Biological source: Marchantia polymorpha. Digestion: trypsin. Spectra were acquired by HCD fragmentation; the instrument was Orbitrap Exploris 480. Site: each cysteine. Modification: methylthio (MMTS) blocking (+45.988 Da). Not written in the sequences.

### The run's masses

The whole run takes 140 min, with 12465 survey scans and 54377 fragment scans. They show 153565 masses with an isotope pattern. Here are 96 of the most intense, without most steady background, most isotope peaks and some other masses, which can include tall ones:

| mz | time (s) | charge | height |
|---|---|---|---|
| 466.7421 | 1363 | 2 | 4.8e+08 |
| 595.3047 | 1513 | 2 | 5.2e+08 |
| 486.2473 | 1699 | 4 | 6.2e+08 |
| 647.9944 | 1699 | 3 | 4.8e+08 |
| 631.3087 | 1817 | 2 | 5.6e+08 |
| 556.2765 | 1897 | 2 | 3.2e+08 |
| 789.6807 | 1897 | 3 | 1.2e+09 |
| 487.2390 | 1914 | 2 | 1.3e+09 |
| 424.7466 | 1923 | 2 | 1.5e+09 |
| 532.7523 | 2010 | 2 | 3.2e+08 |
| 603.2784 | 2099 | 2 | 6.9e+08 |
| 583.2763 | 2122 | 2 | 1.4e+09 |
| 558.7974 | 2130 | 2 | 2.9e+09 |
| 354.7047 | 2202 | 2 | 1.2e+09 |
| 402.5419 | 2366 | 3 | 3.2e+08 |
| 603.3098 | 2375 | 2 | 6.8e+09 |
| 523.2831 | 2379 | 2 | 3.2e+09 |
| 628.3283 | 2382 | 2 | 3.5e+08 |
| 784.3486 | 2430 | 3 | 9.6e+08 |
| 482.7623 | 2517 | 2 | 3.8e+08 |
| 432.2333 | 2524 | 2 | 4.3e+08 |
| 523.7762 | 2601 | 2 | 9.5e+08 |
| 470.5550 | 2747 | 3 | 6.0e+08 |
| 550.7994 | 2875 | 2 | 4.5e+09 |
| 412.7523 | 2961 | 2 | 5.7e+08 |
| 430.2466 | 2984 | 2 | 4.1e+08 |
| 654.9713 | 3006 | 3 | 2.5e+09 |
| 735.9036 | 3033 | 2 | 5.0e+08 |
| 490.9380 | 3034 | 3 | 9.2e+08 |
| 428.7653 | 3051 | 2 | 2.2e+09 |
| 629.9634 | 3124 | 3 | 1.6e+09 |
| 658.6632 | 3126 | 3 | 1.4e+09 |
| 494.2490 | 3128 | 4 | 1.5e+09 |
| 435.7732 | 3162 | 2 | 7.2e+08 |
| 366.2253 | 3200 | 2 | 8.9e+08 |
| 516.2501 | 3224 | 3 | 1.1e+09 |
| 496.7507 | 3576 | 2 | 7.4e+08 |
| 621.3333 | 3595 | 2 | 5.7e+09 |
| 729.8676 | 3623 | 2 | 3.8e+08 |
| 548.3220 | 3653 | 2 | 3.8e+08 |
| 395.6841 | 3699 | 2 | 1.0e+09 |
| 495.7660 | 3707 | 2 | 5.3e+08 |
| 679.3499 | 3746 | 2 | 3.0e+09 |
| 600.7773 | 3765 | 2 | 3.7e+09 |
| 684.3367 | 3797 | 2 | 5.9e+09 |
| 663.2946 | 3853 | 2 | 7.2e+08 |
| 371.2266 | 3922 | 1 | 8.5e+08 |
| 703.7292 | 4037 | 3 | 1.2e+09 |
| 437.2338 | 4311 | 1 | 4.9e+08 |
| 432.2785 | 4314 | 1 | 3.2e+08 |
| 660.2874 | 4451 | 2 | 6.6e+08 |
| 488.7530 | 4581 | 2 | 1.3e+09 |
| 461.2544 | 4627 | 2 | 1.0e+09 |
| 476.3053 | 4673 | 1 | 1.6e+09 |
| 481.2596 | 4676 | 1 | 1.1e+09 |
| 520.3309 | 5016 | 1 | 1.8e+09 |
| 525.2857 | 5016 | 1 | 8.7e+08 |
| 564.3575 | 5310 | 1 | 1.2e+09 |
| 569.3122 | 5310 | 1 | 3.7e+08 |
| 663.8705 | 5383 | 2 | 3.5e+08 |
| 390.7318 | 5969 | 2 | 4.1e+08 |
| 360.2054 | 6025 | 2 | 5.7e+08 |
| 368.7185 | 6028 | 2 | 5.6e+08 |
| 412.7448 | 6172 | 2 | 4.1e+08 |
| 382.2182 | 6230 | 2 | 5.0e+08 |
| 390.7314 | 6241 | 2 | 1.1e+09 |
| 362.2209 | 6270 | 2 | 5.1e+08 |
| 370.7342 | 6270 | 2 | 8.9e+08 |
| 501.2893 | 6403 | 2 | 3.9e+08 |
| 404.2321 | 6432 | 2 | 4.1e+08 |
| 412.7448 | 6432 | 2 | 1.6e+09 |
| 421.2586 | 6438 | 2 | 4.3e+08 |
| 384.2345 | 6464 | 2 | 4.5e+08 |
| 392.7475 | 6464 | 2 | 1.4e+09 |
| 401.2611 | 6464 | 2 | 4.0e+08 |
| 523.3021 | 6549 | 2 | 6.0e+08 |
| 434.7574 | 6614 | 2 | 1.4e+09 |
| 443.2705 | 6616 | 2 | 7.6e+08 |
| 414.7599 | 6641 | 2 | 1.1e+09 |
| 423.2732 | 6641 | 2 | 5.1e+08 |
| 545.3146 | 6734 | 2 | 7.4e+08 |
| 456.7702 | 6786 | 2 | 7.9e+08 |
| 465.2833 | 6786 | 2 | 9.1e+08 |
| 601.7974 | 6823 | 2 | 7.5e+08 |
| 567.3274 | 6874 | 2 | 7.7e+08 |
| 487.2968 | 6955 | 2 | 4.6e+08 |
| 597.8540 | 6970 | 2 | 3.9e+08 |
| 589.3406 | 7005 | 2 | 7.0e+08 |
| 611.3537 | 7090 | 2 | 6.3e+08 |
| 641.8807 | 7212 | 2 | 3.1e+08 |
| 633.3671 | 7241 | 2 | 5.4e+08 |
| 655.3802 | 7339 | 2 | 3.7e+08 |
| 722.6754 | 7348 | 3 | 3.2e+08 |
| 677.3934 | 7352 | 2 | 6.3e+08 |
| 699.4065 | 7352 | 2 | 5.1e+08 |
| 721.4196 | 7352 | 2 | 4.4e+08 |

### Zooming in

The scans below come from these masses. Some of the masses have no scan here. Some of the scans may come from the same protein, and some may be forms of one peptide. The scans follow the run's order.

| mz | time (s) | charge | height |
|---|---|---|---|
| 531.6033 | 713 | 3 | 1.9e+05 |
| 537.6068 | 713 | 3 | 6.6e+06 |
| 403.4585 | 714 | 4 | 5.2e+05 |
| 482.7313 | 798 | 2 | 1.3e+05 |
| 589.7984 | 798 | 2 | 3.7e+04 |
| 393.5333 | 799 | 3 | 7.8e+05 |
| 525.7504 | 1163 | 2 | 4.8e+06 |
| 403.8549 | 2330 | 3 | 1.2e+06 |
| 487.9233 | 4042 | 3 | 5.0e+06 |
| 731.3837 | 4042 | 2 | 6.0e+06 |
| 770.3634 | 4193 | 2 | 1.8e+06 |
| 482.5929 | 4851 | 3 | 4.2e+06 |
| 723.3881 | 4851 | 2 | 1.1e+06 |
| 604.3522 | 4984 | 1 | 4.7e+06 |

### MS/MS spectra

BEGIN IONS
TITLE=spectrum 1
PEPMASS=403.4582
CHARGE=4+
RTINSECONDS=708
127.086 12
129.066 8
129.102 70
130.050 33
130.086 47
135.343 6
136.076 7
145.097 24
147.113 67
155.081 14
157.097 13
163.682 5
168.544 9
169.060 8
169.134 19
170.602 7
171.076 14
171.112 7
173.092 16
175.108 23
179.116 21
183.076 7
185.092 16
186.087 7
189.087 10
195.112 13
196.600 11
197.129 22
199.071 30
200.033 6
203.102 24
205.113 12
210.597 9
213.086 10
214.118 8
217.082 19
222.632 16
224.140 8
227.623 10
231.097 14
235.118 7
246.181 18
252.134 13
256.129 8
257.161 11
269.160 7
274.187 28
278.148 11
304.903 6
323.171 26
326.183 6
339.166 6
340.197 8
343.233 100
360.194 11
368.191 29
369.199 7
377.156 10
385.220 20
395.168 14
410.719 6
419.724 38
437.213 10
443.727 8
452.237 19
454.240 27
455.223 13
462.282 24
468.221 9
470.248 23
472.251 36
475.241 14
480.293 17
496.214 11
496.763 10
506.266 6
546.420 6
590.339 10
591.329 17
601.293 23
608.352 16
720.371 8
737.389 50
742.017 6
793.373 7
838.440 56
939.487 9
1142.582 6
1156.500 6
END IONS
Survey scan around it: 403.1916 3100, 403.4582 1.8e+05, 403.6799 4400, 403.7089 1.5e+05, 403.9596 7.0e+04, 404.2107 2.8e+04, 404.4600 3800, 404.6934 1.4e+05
Interpretation: KAGQSEATTEQHPVK (confident)
Protein: QLQ domain-containing protein (Mp_6g01160, A0AAF6BMA9)
Assigned peaks:
129.066 int. AG
129.102 y1-H2O
130.086 y1-NH3
145.097 int. AT-CO
147.113 y1
155.081 int. AT-H2O
169.134 int. PV-CO
173.092 int. AT
175.108 int. TT-CO
185.092 int. TT-H2O
186.087 int. GQ
189.087 int. SE-CO
197.129 int. PV
199.071 int. SE-H2O
203.102 int. TT
213.086 int. TE-H2O
217.082 int. SE
227.623 b5-H2O²⁺
231.097 int. TE
235.118 int. HP
246.181 y2
257.161 b3
343.233 y3
360.194 y6-H2O²⁺
368.191 b4-NH3
369.199 y6²⁺
377.156 int. EQH-H2O
385.220 b4
395.168 int. EQH
410.719 y7-H2O²⁺
419.724 y7²⁺
454.240 b5-H2O
455.223 b5-NH3
462.282 y4-H2O
470.248 y8²⁺
472.251 b5
480.293 y4
496.214 int. TEQH
496.763 y9-H2O²⁺
591.329 y5-NH3
601.293 b6
608.352 y5
720.371 y6-NH3
737.389 y6
838.440 y7
939.487 y8

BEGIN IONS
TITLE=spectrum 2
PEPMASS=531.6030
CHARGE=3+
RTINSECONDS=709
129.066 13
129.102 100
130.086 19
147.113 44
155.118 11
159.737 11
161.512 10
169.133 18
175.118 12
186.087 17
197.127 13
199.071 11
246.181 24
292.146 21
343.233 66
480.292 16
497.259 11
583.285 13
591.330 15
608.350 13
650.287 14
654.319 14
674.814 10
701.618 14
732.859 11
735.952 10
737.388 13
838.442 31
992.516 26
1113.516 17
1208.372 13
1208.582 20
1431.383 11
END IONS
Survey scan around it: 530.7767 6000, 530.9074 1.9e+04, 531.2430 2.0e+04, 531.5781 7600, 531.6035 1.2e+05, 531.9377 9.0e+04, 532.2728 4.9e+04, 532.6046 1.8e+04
Interpretation: KAGQS(-h2o)EATTEQHPVK (tentative); alternatively KAGQSE(-h2o)ATTEQHPVK (doubtful); alternatively KAGQSEAT(-h2o)TEQHPVK (doubtful)
Localization is not certain.
Protein: QLQ domain-containing protein (Mp_6g01160, A0AAF6BMA9)
Assigned peaks (first sequence):
129.066 int. AG
129.102 y1-H2O
130.086 y1-NH3
147.113 y1
169.133 int. PV-CO
186.087 int. GQ
197.127 int. PV
199.071 int. S(-h2o)E
246.181 y2
292.146 b6²⁺
343.233 y3
480.292 y4
583.285 b6
591.330 y5-NH3
608.350 y5
654.319 b7
732.859 y14²⁺
737.388 y6
838.442 y7
992.516 y9-H2O
1113.516 b11
1208.582 y11

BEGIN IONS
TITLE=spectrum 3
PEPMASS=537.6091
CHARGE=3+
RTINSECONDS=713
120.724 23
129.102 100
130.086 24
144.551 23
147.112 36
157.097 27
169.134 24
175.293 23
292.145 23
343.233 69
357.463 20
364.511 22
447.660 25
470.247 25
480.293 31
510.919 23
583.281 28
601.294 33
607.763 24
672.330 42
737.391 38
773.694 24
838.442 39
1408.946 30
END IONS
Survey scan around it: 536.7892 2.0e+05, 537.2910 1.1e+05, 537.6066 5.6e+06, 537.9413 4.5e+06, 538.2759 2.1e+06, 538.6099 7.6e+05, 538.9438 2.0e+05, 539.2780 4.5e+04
Same neutral mass as scan 1, in a different charge state and at about the same time. The peaks in common include scan 1's b6, y1, y3, y4, y6, y7 and y8²⁺.
Interpretation: KAGQSEATTEQHPVK (confident)
Protein: QLQ domain-containing protein (Mp_6g01160, A0AAF6BMA9)
Assigned peaks:
129.102 y1-H2O
130.086 y1-NH3
147.112 y1
292.145 b6-H2O²⁺
343.233 y3
470.247 y8²⁺
480.293 y4
583.281 b6-H2O
601.294 b6
672.330 b7
737.391 y6
838.442 y7

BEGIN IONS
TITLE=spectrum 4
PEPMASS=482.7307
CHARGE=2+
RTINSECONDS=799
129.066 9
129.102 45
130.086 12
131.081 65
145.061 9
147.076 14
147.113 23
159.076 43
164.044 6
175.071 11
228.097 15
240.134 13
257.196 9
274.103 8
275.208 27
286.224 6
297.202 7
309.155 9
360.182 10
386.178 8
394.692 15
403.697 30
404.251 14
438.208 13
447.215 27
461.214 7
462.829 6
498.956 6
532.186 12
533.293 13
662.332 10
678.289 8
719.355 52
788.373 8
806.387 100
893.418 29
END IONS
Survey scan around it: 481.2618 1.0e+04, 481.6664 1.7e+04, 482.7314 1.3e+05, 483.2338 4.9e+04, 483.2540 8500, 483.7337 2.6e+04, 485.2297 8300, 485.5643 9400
Interpretation: ASSGEEEKK (confident)
Protein: QLQ domain-containing protein (Mp_6g01160, A0AAF6BMA9)
Assigned peaks:
129.102 y1-H2O
130.086 y1-NH3
131.081 a2
145.061 int. SG
147.076 int. SS-CO
147.113 y1
159.076 b2
175.071 int. SS
228.097 b3-H2O
257.196 y2-H2O
274.103 int. SGE
275.208 y2
360.182 y6²⁺
394.692 y7-H2O²⁺
403.697 y7²⁺
404.251 y3
438.208 y8-H2O²⁺
447.215 y8²⁺
533.293 y4
662.332 y5
719.355 y6
788.373 y7-H2O
806.387 y7
893.418 y8

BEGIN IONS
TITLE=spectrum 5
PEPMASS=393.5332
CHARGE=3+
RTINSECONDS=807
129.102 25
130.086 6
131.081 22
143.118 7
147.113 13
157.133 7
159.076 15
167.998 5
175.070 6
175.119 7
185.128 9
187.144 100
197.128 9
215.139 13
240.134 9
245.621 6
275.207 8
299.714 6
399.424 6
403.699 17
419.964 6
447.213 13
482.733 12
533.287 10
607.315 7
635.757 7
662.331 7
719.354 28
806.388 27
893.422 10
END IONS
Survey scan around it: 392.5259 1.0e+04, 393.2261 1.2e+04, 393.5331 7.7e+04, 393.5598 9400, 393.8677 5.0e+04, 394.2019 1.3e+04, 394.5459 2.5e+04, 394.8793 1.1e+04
Relative to scan 4, this peptide measures about 214.13 Da heavier. The two peak together, so the shorter may have broken off the longer in the ion source. The peaks in common include that scan's y2, y4, y5, y6, y7, y7²⁺, y8 and y8²⁺.
Interpretation: TLASSGEEEKK (confident)
Protein: QLQ domain-containing protein (Mp_6g01160, A0AAF6BMA9)
Assigned peaks:
129.102 y1-H2O
130.086 y1-NH3
131.081 int. AS-CO
147.113 y1
157.133 int. LA-CO
159.076 int. AS
175.070 int. SS
185.128 int. LA
187.144 a2
197.128 b2-H2O
215.139 b2
275.207 y2
403.699 y7²⁺
447.213 y8²⁺
482.733 y9²⁺
533.287 y4
662.331 y5
719.354 y6
806.388 y7
893.422 y8

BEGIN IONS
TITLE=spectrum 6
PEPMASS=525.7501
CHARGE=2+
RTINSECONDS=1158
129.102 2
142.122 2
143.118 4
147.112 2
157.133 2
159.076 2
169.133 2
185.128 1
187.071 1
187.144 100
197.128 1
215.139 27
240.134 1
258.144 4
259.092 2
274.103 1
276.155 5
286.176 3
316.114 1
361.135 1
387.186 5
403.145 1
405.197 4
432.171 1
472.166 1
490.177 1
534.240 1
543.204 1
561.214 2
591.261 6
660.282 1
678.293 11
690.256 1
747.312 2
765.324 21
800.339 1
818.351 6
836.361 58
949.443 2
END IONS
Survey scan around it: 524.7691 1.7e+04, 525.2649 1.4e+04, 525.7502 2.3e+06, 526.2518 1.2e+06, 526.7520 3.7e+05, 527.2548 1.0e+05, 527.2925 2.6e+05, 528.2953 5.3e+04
Compared with scan 5, the neutral mass is about 128.09 Da lighter. Shared peaks include that scan's b2 and y1. Moved by the same mass: that scan's y4 to 405.197 (y3 here), y5 to 534.240 (y4 here), y6 to 591.261 (y5 here), y7 to 678.293 (y6 here), y8 to 765.324 (y7 here).
Interpretation: TLASSGEEEK (confident)
Protein: QLQ domain-containing protein (Mp_6g01160, A0AAF6BMA9)
Assigned peaks:
129.102 y1-H2O
147.112 y1
157.133 int. LA-CO
159.076 int. AS
185.128 int. LA
187.071 int. GE
187.144 a2
197.128 b2-H2O
215.139 b2
258.144 y2-H2O
259.092 int. EE
274.103 int. SGE
276.155 y2
286.176 b3
316.114 int. GEE
361.135 int. SSGE
387.186 y3-H2O
403.145 int. SGEE
405.197 y3
534.240 y4
591.261 y5
660.282 y6-H2O
678.293 y6
747.312 y7-H2O
765.324 y7
818.351 y8-H2O
836.361 y8
949.443 y9

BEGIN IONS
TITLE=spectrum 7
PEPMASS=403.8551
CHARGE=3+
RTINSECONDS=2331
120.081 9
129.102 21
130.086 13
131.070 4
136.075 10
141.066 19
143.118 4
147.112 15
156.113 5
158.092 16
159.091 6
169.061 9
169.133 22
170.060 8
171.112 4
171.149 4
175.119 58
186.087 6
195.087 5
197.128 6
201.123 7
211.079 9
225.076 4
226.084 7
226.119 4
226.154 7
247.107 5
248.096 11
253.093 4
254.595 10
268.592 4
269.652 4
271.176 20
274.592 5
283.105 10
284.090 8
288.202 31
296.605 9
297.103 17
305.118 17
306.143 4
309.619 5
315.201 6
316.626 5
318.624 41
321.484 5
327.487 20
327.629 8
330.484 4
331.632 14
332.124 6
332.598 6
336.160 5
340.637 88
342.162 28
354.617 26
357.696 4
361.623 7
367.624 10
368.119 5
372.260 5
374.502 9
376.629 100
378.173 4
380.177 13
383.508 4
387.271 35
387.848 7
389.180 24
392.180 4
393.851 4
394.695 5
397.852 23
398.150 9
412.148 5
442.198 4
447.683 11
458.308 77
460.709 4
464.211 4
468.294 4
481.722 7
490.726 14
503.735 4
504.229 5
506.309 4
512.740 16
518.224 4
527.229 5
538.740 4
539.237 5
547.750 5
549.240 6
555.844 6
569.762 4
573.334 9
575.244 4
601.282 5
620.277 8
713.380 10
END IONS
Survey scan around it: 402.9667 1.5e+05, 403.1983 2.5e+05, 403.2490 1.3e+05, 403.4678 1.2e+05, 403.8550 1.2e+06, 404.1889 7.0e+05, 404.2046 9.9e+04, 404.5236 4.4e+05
Interpretation: ANPQSTDAVLR with a calcium ion in place of two protons (+37.947 Da); the site is not settled (fairly confident)
Protein: QLQ domain-containing protein (Mp_6g01160, A0AAF6BMA9)
Assigned peaks:
158.092 a2
169.061 b2-NH3
175.119 y1
186.087 b2
271.176 y2-NH3
288.202 y2
306.143 y5²⁺
342.162 y9³⁺
380.177 y10³⁺
387.271 y3
397.852 precursor-H2O³⁺
458.308 y4
464.211 y8²⁺
503.735 y9-H2O²⁺
504.229 y9-NH3²⁺
512.740 y9²⁺
569.762 y10²⁺

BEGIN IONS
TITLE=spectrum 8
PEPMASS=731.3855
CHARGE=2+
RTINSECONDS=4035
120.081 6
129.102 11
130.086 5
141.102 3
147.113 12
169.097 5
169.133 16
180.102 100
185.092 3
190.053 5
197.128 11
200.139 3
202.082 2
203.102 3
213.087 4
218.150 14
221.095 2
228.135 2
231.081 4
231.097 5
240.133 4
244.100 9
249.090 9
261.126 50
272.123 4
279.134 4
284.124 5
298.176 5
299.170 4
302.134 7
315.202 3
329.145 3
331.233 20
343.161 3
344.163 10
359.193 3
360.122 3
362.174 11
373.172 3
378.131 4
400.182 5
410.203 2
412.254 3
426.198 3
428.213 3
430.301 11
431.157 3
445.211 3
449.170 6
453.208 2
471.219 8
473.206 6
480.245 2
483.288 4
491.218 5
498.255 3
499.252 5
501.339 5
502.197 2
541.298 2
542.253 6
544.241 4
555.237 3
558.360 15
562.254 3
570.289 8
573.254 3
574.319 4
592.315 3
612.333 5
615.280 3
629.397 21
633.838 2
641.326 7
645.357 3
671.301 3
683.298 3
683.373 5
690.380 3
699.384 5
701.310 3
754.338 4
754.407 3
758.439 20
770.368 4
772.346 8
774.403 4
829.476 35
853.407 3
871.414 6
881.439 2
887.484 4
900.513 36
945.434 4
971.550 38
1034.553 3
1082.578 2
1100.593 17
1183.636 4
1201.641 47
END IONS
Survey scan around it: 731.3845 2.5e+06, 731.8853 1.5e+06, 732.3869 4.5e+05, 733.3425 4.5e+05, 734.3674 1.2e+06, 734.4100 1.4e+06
Interpretation: LM(ox)TEAAAEAGAVLAK (confident)
Protein: QLQ domain-containing protein (Mp_6g01160, A0AAF6BMA9)
Assigned peaks:
129.102 y1-H2O
130.086 y1-NH3
147.113 y1
197.128 b2-CH4SO
200.139 y2-H2O
203.102 int. TE-CO
213.087 int. TE-H2O
218.150 y2
221.095 int. M(ox)T-CO
228.135 int. GAV
231.081 int. M(ox)T-H2O
231.097 int. TE
249.090 int. M(ox)T
261.126 b2
272.123 int. EAA
284.124 int. TEA-H2O
298.176 b3-CH4SO
299.170 int. AGAV
302.134 int. TEA
315.202 y7²⁺
329.145 int. AEAG
331.233 y3
343.161 int. EAAA
344.163 b3-H2O
360.122 int. M(ox)TE-H2O
362.174 b3
373.172 int. TEAA
378.131 int. M(ox)TE
430.301 y4
449.170 int. M(ox)TEA
473.206 b4-H2O
491.218 b4
498.255 b5-CH4SO
501.339 y5
544.241 b5-H2O
558.360 y6
562.254 b5
592.315 y13-H2O²⁺
615.280 b6-H2O
629.397 y7
699.384 precursor-CH4SO²⁺
758.439 y8
829.476 y9
900.513 y10
971.550 y11
1082.578 y12-H2O
1100.593 y12
1183.636 y13-H2O
1201.641 y13

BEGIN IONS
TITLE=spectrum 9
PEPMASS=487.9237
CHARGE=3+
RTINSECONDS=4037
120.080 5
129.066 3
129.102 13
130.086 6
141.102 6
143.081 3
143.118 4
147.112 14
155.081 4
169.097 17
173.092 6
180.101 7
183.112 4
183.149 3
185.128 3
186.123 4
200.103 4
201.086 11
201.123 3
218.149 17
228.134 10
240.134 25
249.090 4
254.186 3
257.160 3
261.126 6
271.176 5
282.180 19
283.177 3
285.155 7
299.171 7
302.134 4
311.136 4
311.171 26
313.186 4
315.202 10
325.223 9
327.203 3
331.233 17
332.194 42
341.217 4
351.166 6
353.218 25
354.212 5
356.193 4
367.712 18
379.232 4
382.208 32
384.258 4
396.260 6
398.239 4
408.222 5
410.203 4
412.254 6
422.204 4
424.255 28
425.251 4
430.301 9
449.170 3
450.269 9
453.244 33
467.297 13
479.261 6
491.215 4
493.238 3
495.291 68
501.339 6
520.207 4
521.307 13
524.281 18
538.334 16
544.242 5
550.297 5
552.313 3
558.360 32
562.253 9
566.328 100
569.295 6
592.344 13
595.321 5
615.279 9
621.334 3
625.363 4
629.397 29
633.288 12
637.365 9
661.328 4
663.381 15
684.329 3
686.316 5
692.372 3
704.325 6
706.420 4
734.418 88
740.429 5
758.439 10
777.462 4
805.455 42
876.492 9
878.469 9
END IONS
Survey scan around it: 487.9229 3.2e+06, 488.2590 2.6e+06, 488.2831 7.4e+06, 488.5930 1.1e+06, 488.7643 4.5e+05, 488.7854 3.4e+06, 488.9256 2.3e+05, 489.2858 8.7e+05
Same neutral mass as scan 8, at another charge and at about the same time. Shared peaks include that scan's y2, y3, y4, y5, y6, y7, y7²⁺ and y8.
Interpretation: LM(ox)TEAAAEAGAVLAK (confident)
Protein: QLQ domain-containing protein (Mp_6g01160, A0AAF6BMA9)
Assigned peaks:
129.102 y1-H2O
130.086 y1-NH3
147.112 y1
201.123 y2-NH3
218.149 y2
261.126 b2
315.202 y7²⁺
331.233 y3
430.301 y4
491.215 b4
501.339 y5
544.242 b5-H2O
558.360 y6
562.253 b5
569.295 b6-CH4SO
615.279 b6-H2O
629.397 y7
633.288 b6
686.316 b7-H2O
704.325 b7
740.429 y8-H2O
758.439 y8

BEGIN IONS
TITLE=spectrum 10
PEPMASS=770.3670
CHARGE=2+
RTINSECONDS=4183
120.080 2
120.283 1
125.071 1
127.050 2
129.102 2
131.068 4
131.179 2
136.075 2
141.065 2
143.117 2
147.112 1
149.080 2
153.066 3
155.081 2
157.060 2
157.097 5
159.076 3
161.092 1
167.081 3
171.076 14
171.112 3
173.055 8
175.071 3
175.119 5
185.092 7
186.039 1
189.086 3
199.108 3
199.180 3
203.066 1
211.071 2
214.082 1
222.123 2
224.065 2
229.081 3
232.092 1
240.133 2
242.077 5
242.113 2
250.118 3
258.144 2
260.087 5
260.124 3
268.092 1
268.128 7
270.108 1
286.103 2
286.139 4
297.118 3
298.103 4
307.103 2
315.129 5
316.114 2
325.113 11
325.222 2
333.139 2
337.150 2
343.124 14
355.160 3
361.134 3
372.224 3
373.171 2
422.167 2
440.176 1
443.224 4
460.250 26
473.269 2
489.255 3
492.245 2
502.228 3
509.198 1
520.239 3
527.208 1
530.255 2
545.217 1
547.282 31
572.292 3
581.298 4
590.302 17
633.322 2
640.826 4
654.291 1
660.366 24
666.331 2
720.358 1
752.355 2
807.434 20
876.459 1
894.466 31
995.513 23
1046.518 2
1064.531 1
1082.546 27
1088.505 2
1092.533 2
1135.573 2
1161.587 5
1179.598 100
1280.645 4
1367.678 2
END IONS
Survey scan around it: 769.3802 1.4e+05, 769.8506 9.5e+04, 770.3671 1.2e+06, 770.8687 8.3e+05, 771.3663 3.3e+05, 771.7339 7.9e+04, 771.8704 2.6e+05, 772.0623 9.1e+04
Interpretation: GN(deam)STPSTSFLSPSTR (confident)
Protein: QLQ domain-containing protein (Mp_6g01160, A0AAF6BMA9)
Assigned peaks:
120.080 immonium F
157.097 int. PS-CO
161.092 int. ST-CO
167.081 int. PS-H2O
171.076 int. ST-H2O
171.112 int. TP-CO
173.055 b2
175.071 int. N(deam)S-CO
175.119 y1
185.092 int. PS
189.086 int. ST
199.108 int. TP
203.066 int. N(deam)S
232.092 a3
242.077 b3-H2O
260.087 b3
268.128 int. STP-H2O
286.139 int. STP
333.139 a4
343.124 b4-H2O
361.134 b4
373.171 int. STPS
440.176 b5-H2O
443.224 y4-NH3
460.250 y4
489.255 y9-H2O²⁺
520.239 int. PSTSF
527.208 b6-H2O
530.255 y5-NH3
545.217 b6
547.282 y5
581.298 y11-H2O²⁺
590.302 y11²⁺
633.322 int. PSTSFL
640.826 y12²⁺
660.366 y6
807.434 y7
876.459 y8-H2O
894.466 y8
995.513 y9
1064.531 y10-H2O
1082.546 y10
1161.587 y11-H2O
1179.598 y11
1280.645 y12
1367.678 y13

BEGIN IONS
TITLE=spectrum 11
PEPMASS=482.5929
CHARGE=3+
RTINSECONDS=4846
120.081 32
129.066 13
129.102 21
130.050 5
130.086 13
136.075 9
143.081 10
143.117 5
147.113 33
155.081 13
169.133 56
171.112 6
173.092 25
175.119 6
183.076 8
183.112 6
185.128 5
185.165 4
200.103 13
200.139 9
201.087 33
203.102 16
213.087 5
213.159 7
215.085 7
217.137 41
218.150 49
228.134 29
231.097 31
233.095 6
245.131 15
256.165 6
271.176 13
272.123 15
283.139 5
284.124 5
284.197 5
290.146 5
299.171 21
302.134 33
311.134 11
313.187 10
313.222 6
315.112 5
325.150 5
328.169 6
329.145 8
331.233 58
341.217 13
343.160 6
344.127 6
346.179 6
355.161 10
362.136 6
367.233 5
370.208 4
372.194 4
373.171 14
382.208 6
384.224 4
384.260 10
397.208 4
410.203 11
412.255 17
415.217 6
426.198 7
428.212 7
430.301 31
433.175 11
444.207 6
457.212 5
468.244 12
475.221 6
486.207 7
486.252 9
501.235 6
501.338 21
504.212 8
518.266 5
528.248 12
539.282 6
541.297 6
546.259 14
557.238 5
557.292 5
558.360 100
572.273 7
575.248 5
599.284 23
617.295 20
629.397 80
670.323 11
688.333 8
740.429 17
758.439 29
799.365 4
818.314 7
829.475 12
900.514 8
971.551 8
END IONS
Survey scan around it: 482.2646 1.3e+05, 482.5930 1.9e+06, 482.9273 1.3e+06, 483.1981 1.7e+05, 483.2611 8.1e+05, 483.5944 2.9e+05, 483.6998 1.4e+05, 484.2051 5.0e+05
Relative to scan 9, this peptide measures about 15.99 Da lighter. Recurring here: scan 9's y1, y2, y3, y4, y5, y6, y7 and y8. Moved by the same mass: that scan's b2 to 245.131, b4 to 475.221, b5 to 546.259, b6 to 617.295, b7 to 688.333.
Interpretation: LMTEAAAEAGAVLAK (confident)
Protein: QLQ domain-containing protein (Mp_6g01160, A0AAF6BMA9)
Assigned peaks:
129.066 int. AG
129.102 y1-H2O
130.086 y1-NH3
143.081 int. AA
143.117 int. AV-CO
147.113 y1
171.112 int. AV
173.092 int. EA-CO
183.076 int. EA-H2O
185.128 int. LA
185.165 int. VL-CO
200.103 int. AGA
200.139 y2-H2O
201.087 int. EA
203.102 int. TE-CO
213.087 int. TE-H2O
213.159 int. VL
215.085 int. MT-H2O
217.137 a2
218.150 y2
228.134 int. GAV
231.097 int. TE
233.095 int. MT
245.131 b2
272.123 int. EAA
284.124 int. TEA-H2O
284.197 int. AVL
299.171 int. AGAV
302.134 int. TEA
313.222 y3-H2O
328.169 b3-H2O
329.145 int. AEAG
331.233 y3
341.217 int. GAVL
343.160 int. EAAA
344.127 int. MTE-H2O
346.179 b3
362.136 int. MTE
373.171 int. TEAA
430.301 y4
433.175 int. MTEA
457.212 b4-H2O
475.221 b4
501.338 y5
518.266 a5
528.248 b5-H2O
546.259 b5
558.360 y6
599.284 b6-H2O
617.295 b6
629.397 y7
670.323 b7-H2O
688.333 b7
740.429 y8-H2O
758.439 y8
799.365 b8-H2O
829.475 y9
900.514 y10
971.551 y11

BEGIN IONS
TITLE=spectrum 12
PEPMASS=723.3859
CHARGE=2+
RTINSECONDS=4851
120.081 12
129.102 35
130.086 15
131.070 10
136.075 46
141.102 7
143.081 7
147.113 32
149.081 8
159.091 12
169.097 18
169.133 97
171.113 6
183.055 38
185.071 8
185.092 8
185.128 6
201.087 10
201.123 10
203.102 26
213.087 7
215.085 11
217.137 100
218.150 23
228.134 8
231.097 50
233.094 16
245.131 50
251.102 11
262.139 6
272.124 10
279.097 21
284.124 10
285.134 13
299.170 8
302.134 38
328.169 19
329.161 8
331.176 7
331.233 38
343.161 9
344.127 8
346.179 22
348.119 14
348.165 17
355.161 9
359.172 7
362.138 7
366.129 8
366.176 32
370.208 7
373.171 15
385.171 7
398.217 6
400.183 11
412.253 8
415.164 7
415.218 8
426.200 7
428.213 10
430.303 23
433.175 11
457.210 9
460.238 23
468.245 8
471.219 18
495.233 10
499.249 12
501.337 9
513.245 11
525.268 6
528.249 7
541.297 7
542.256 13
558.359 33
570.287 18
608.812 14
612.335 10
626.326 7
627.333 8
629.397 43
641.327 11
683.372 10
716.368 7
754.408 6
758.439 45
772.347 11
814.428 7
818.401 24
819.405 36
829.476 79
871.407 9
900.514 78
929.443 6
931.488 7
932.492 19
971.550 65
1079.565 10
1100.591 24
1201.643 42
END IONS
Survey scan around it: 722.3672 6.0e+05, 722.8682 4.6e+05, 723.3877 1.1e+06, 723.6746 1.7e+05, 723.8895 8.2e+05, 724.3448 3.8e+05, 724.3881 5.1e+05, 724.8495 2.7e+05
Same neutral mass as scan 11, in a different charge state and at about the same time. Recurring here: that scan's y4, y5, y6, y7, y8, y9, y10 and y11.
Interpretation: LMTEAAAEAGAVLAK (confident)
Protein: QLQ domain-containing protein (Mp_6g01160, A0AAF6BMA9)
Assigned peaks:
129.102 y1-H2O
130.086 y1-NH3
143.081 int. AA
147.113 y1
171.113 int. AV
185.128 int. LA
201.087 int. EA
201.123 y2-NH3
203.102 int. TE-CO
213.087 int. TE-H2O
215.085 int. MT-H2O
217.137 a2
218.150 y2
228.134 int. GAV
231.097 int. TE
233.094 int. MT
245.131 b2
272.124 int. EAA
284.124 int. TEA-H2O
299.170 int. AGAV
302.134 int. TEA
328.169 b3-H2O
331.233 y3
343.161 int. EAAA
344.127 int. MTE-H2O
346.179 b3
362.138 int. MTE
373.171 int. TEAA
430.303 y4
433.175 int. MTEA
457.210 b4-H2O
501.337 y5
528.249 b5-H2O
558.359 y6
629.397 y7
758.439 y8
829.476 y9
900.514 y10
971.550 y11
1100.591 y12
1201.643 y13

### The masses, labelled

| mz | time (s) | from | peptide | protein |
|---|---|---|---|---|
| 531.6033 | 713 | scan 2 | KAGQS(-h2o)EATTEQHPVK (site uncertain) | QLQ domain-containing protein (A0AAF6BMA9) |
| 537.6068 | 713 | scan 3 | KAGQSEATTEQHPVK | QLQ domain-containing protein (A0AAF6BMA9) |
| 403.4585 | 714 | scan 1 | KAGQSEATTEQHPVK | QLQ domain-containing protein (A0AAF6BMA9) |
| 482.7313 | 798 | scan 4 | ASSGEEEKK | QLQ domain-containing protein (A0AAF6BMA9) |
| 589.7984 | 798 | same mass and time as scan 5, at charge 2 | TLASSGEEEKK | QLQ domain-containing protein (A0AAF6BMA9) |
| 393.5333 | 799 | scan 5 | TLASSGEEEKK | QLQ domain-containing protein (A0AAF6BMA9) |
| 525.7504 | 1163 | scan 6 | TLASSGEEEK | QLQ domain-containing protein (A0AAF6BMA9) |
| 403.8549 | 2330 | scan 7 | ANPQSTDAVLR, carrying a calcium ion in place of two protons (+37.947 Da) at an undetermined site | QLQ domain-containing protein (A0AAF6BMA9) |
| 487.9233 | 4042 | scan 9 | LM(ox)TEAAAEAGAVLAK | QLQ domain-containing protein (A0AAF6BMA9) |
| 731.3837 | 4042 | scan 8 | LM(ox)TEAAAEAGAVLAK | QLQ domain-containing protein (A0AAF6BMA9) |
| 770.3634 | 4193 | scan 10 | GN(deam)STPSTSFLSPSTR | QLQ domain-containing protein (A0AAF6BMA9) |
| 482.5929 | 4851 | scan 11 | LMTEAAAEAGAVLAK | QLQ domain-containing protein (A0AAF6BMA9) |
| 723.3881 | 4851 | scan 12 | LMTEAAAEAGAVLAK | QLQ domain-containing protein (A0AAF6BMA9) |
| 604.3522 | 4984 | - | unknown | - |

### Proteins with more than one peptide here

- Scans 1, 2, 3, 4, 5, 6, 7, 8, 9, 10, 11 and 12: 7 peptides of QLQ domain-containing protein (Mp_6g01160, A0AAF6BMA9). These scans cover residues 530-540, 544-584 and 603-617 of its 1051 residues.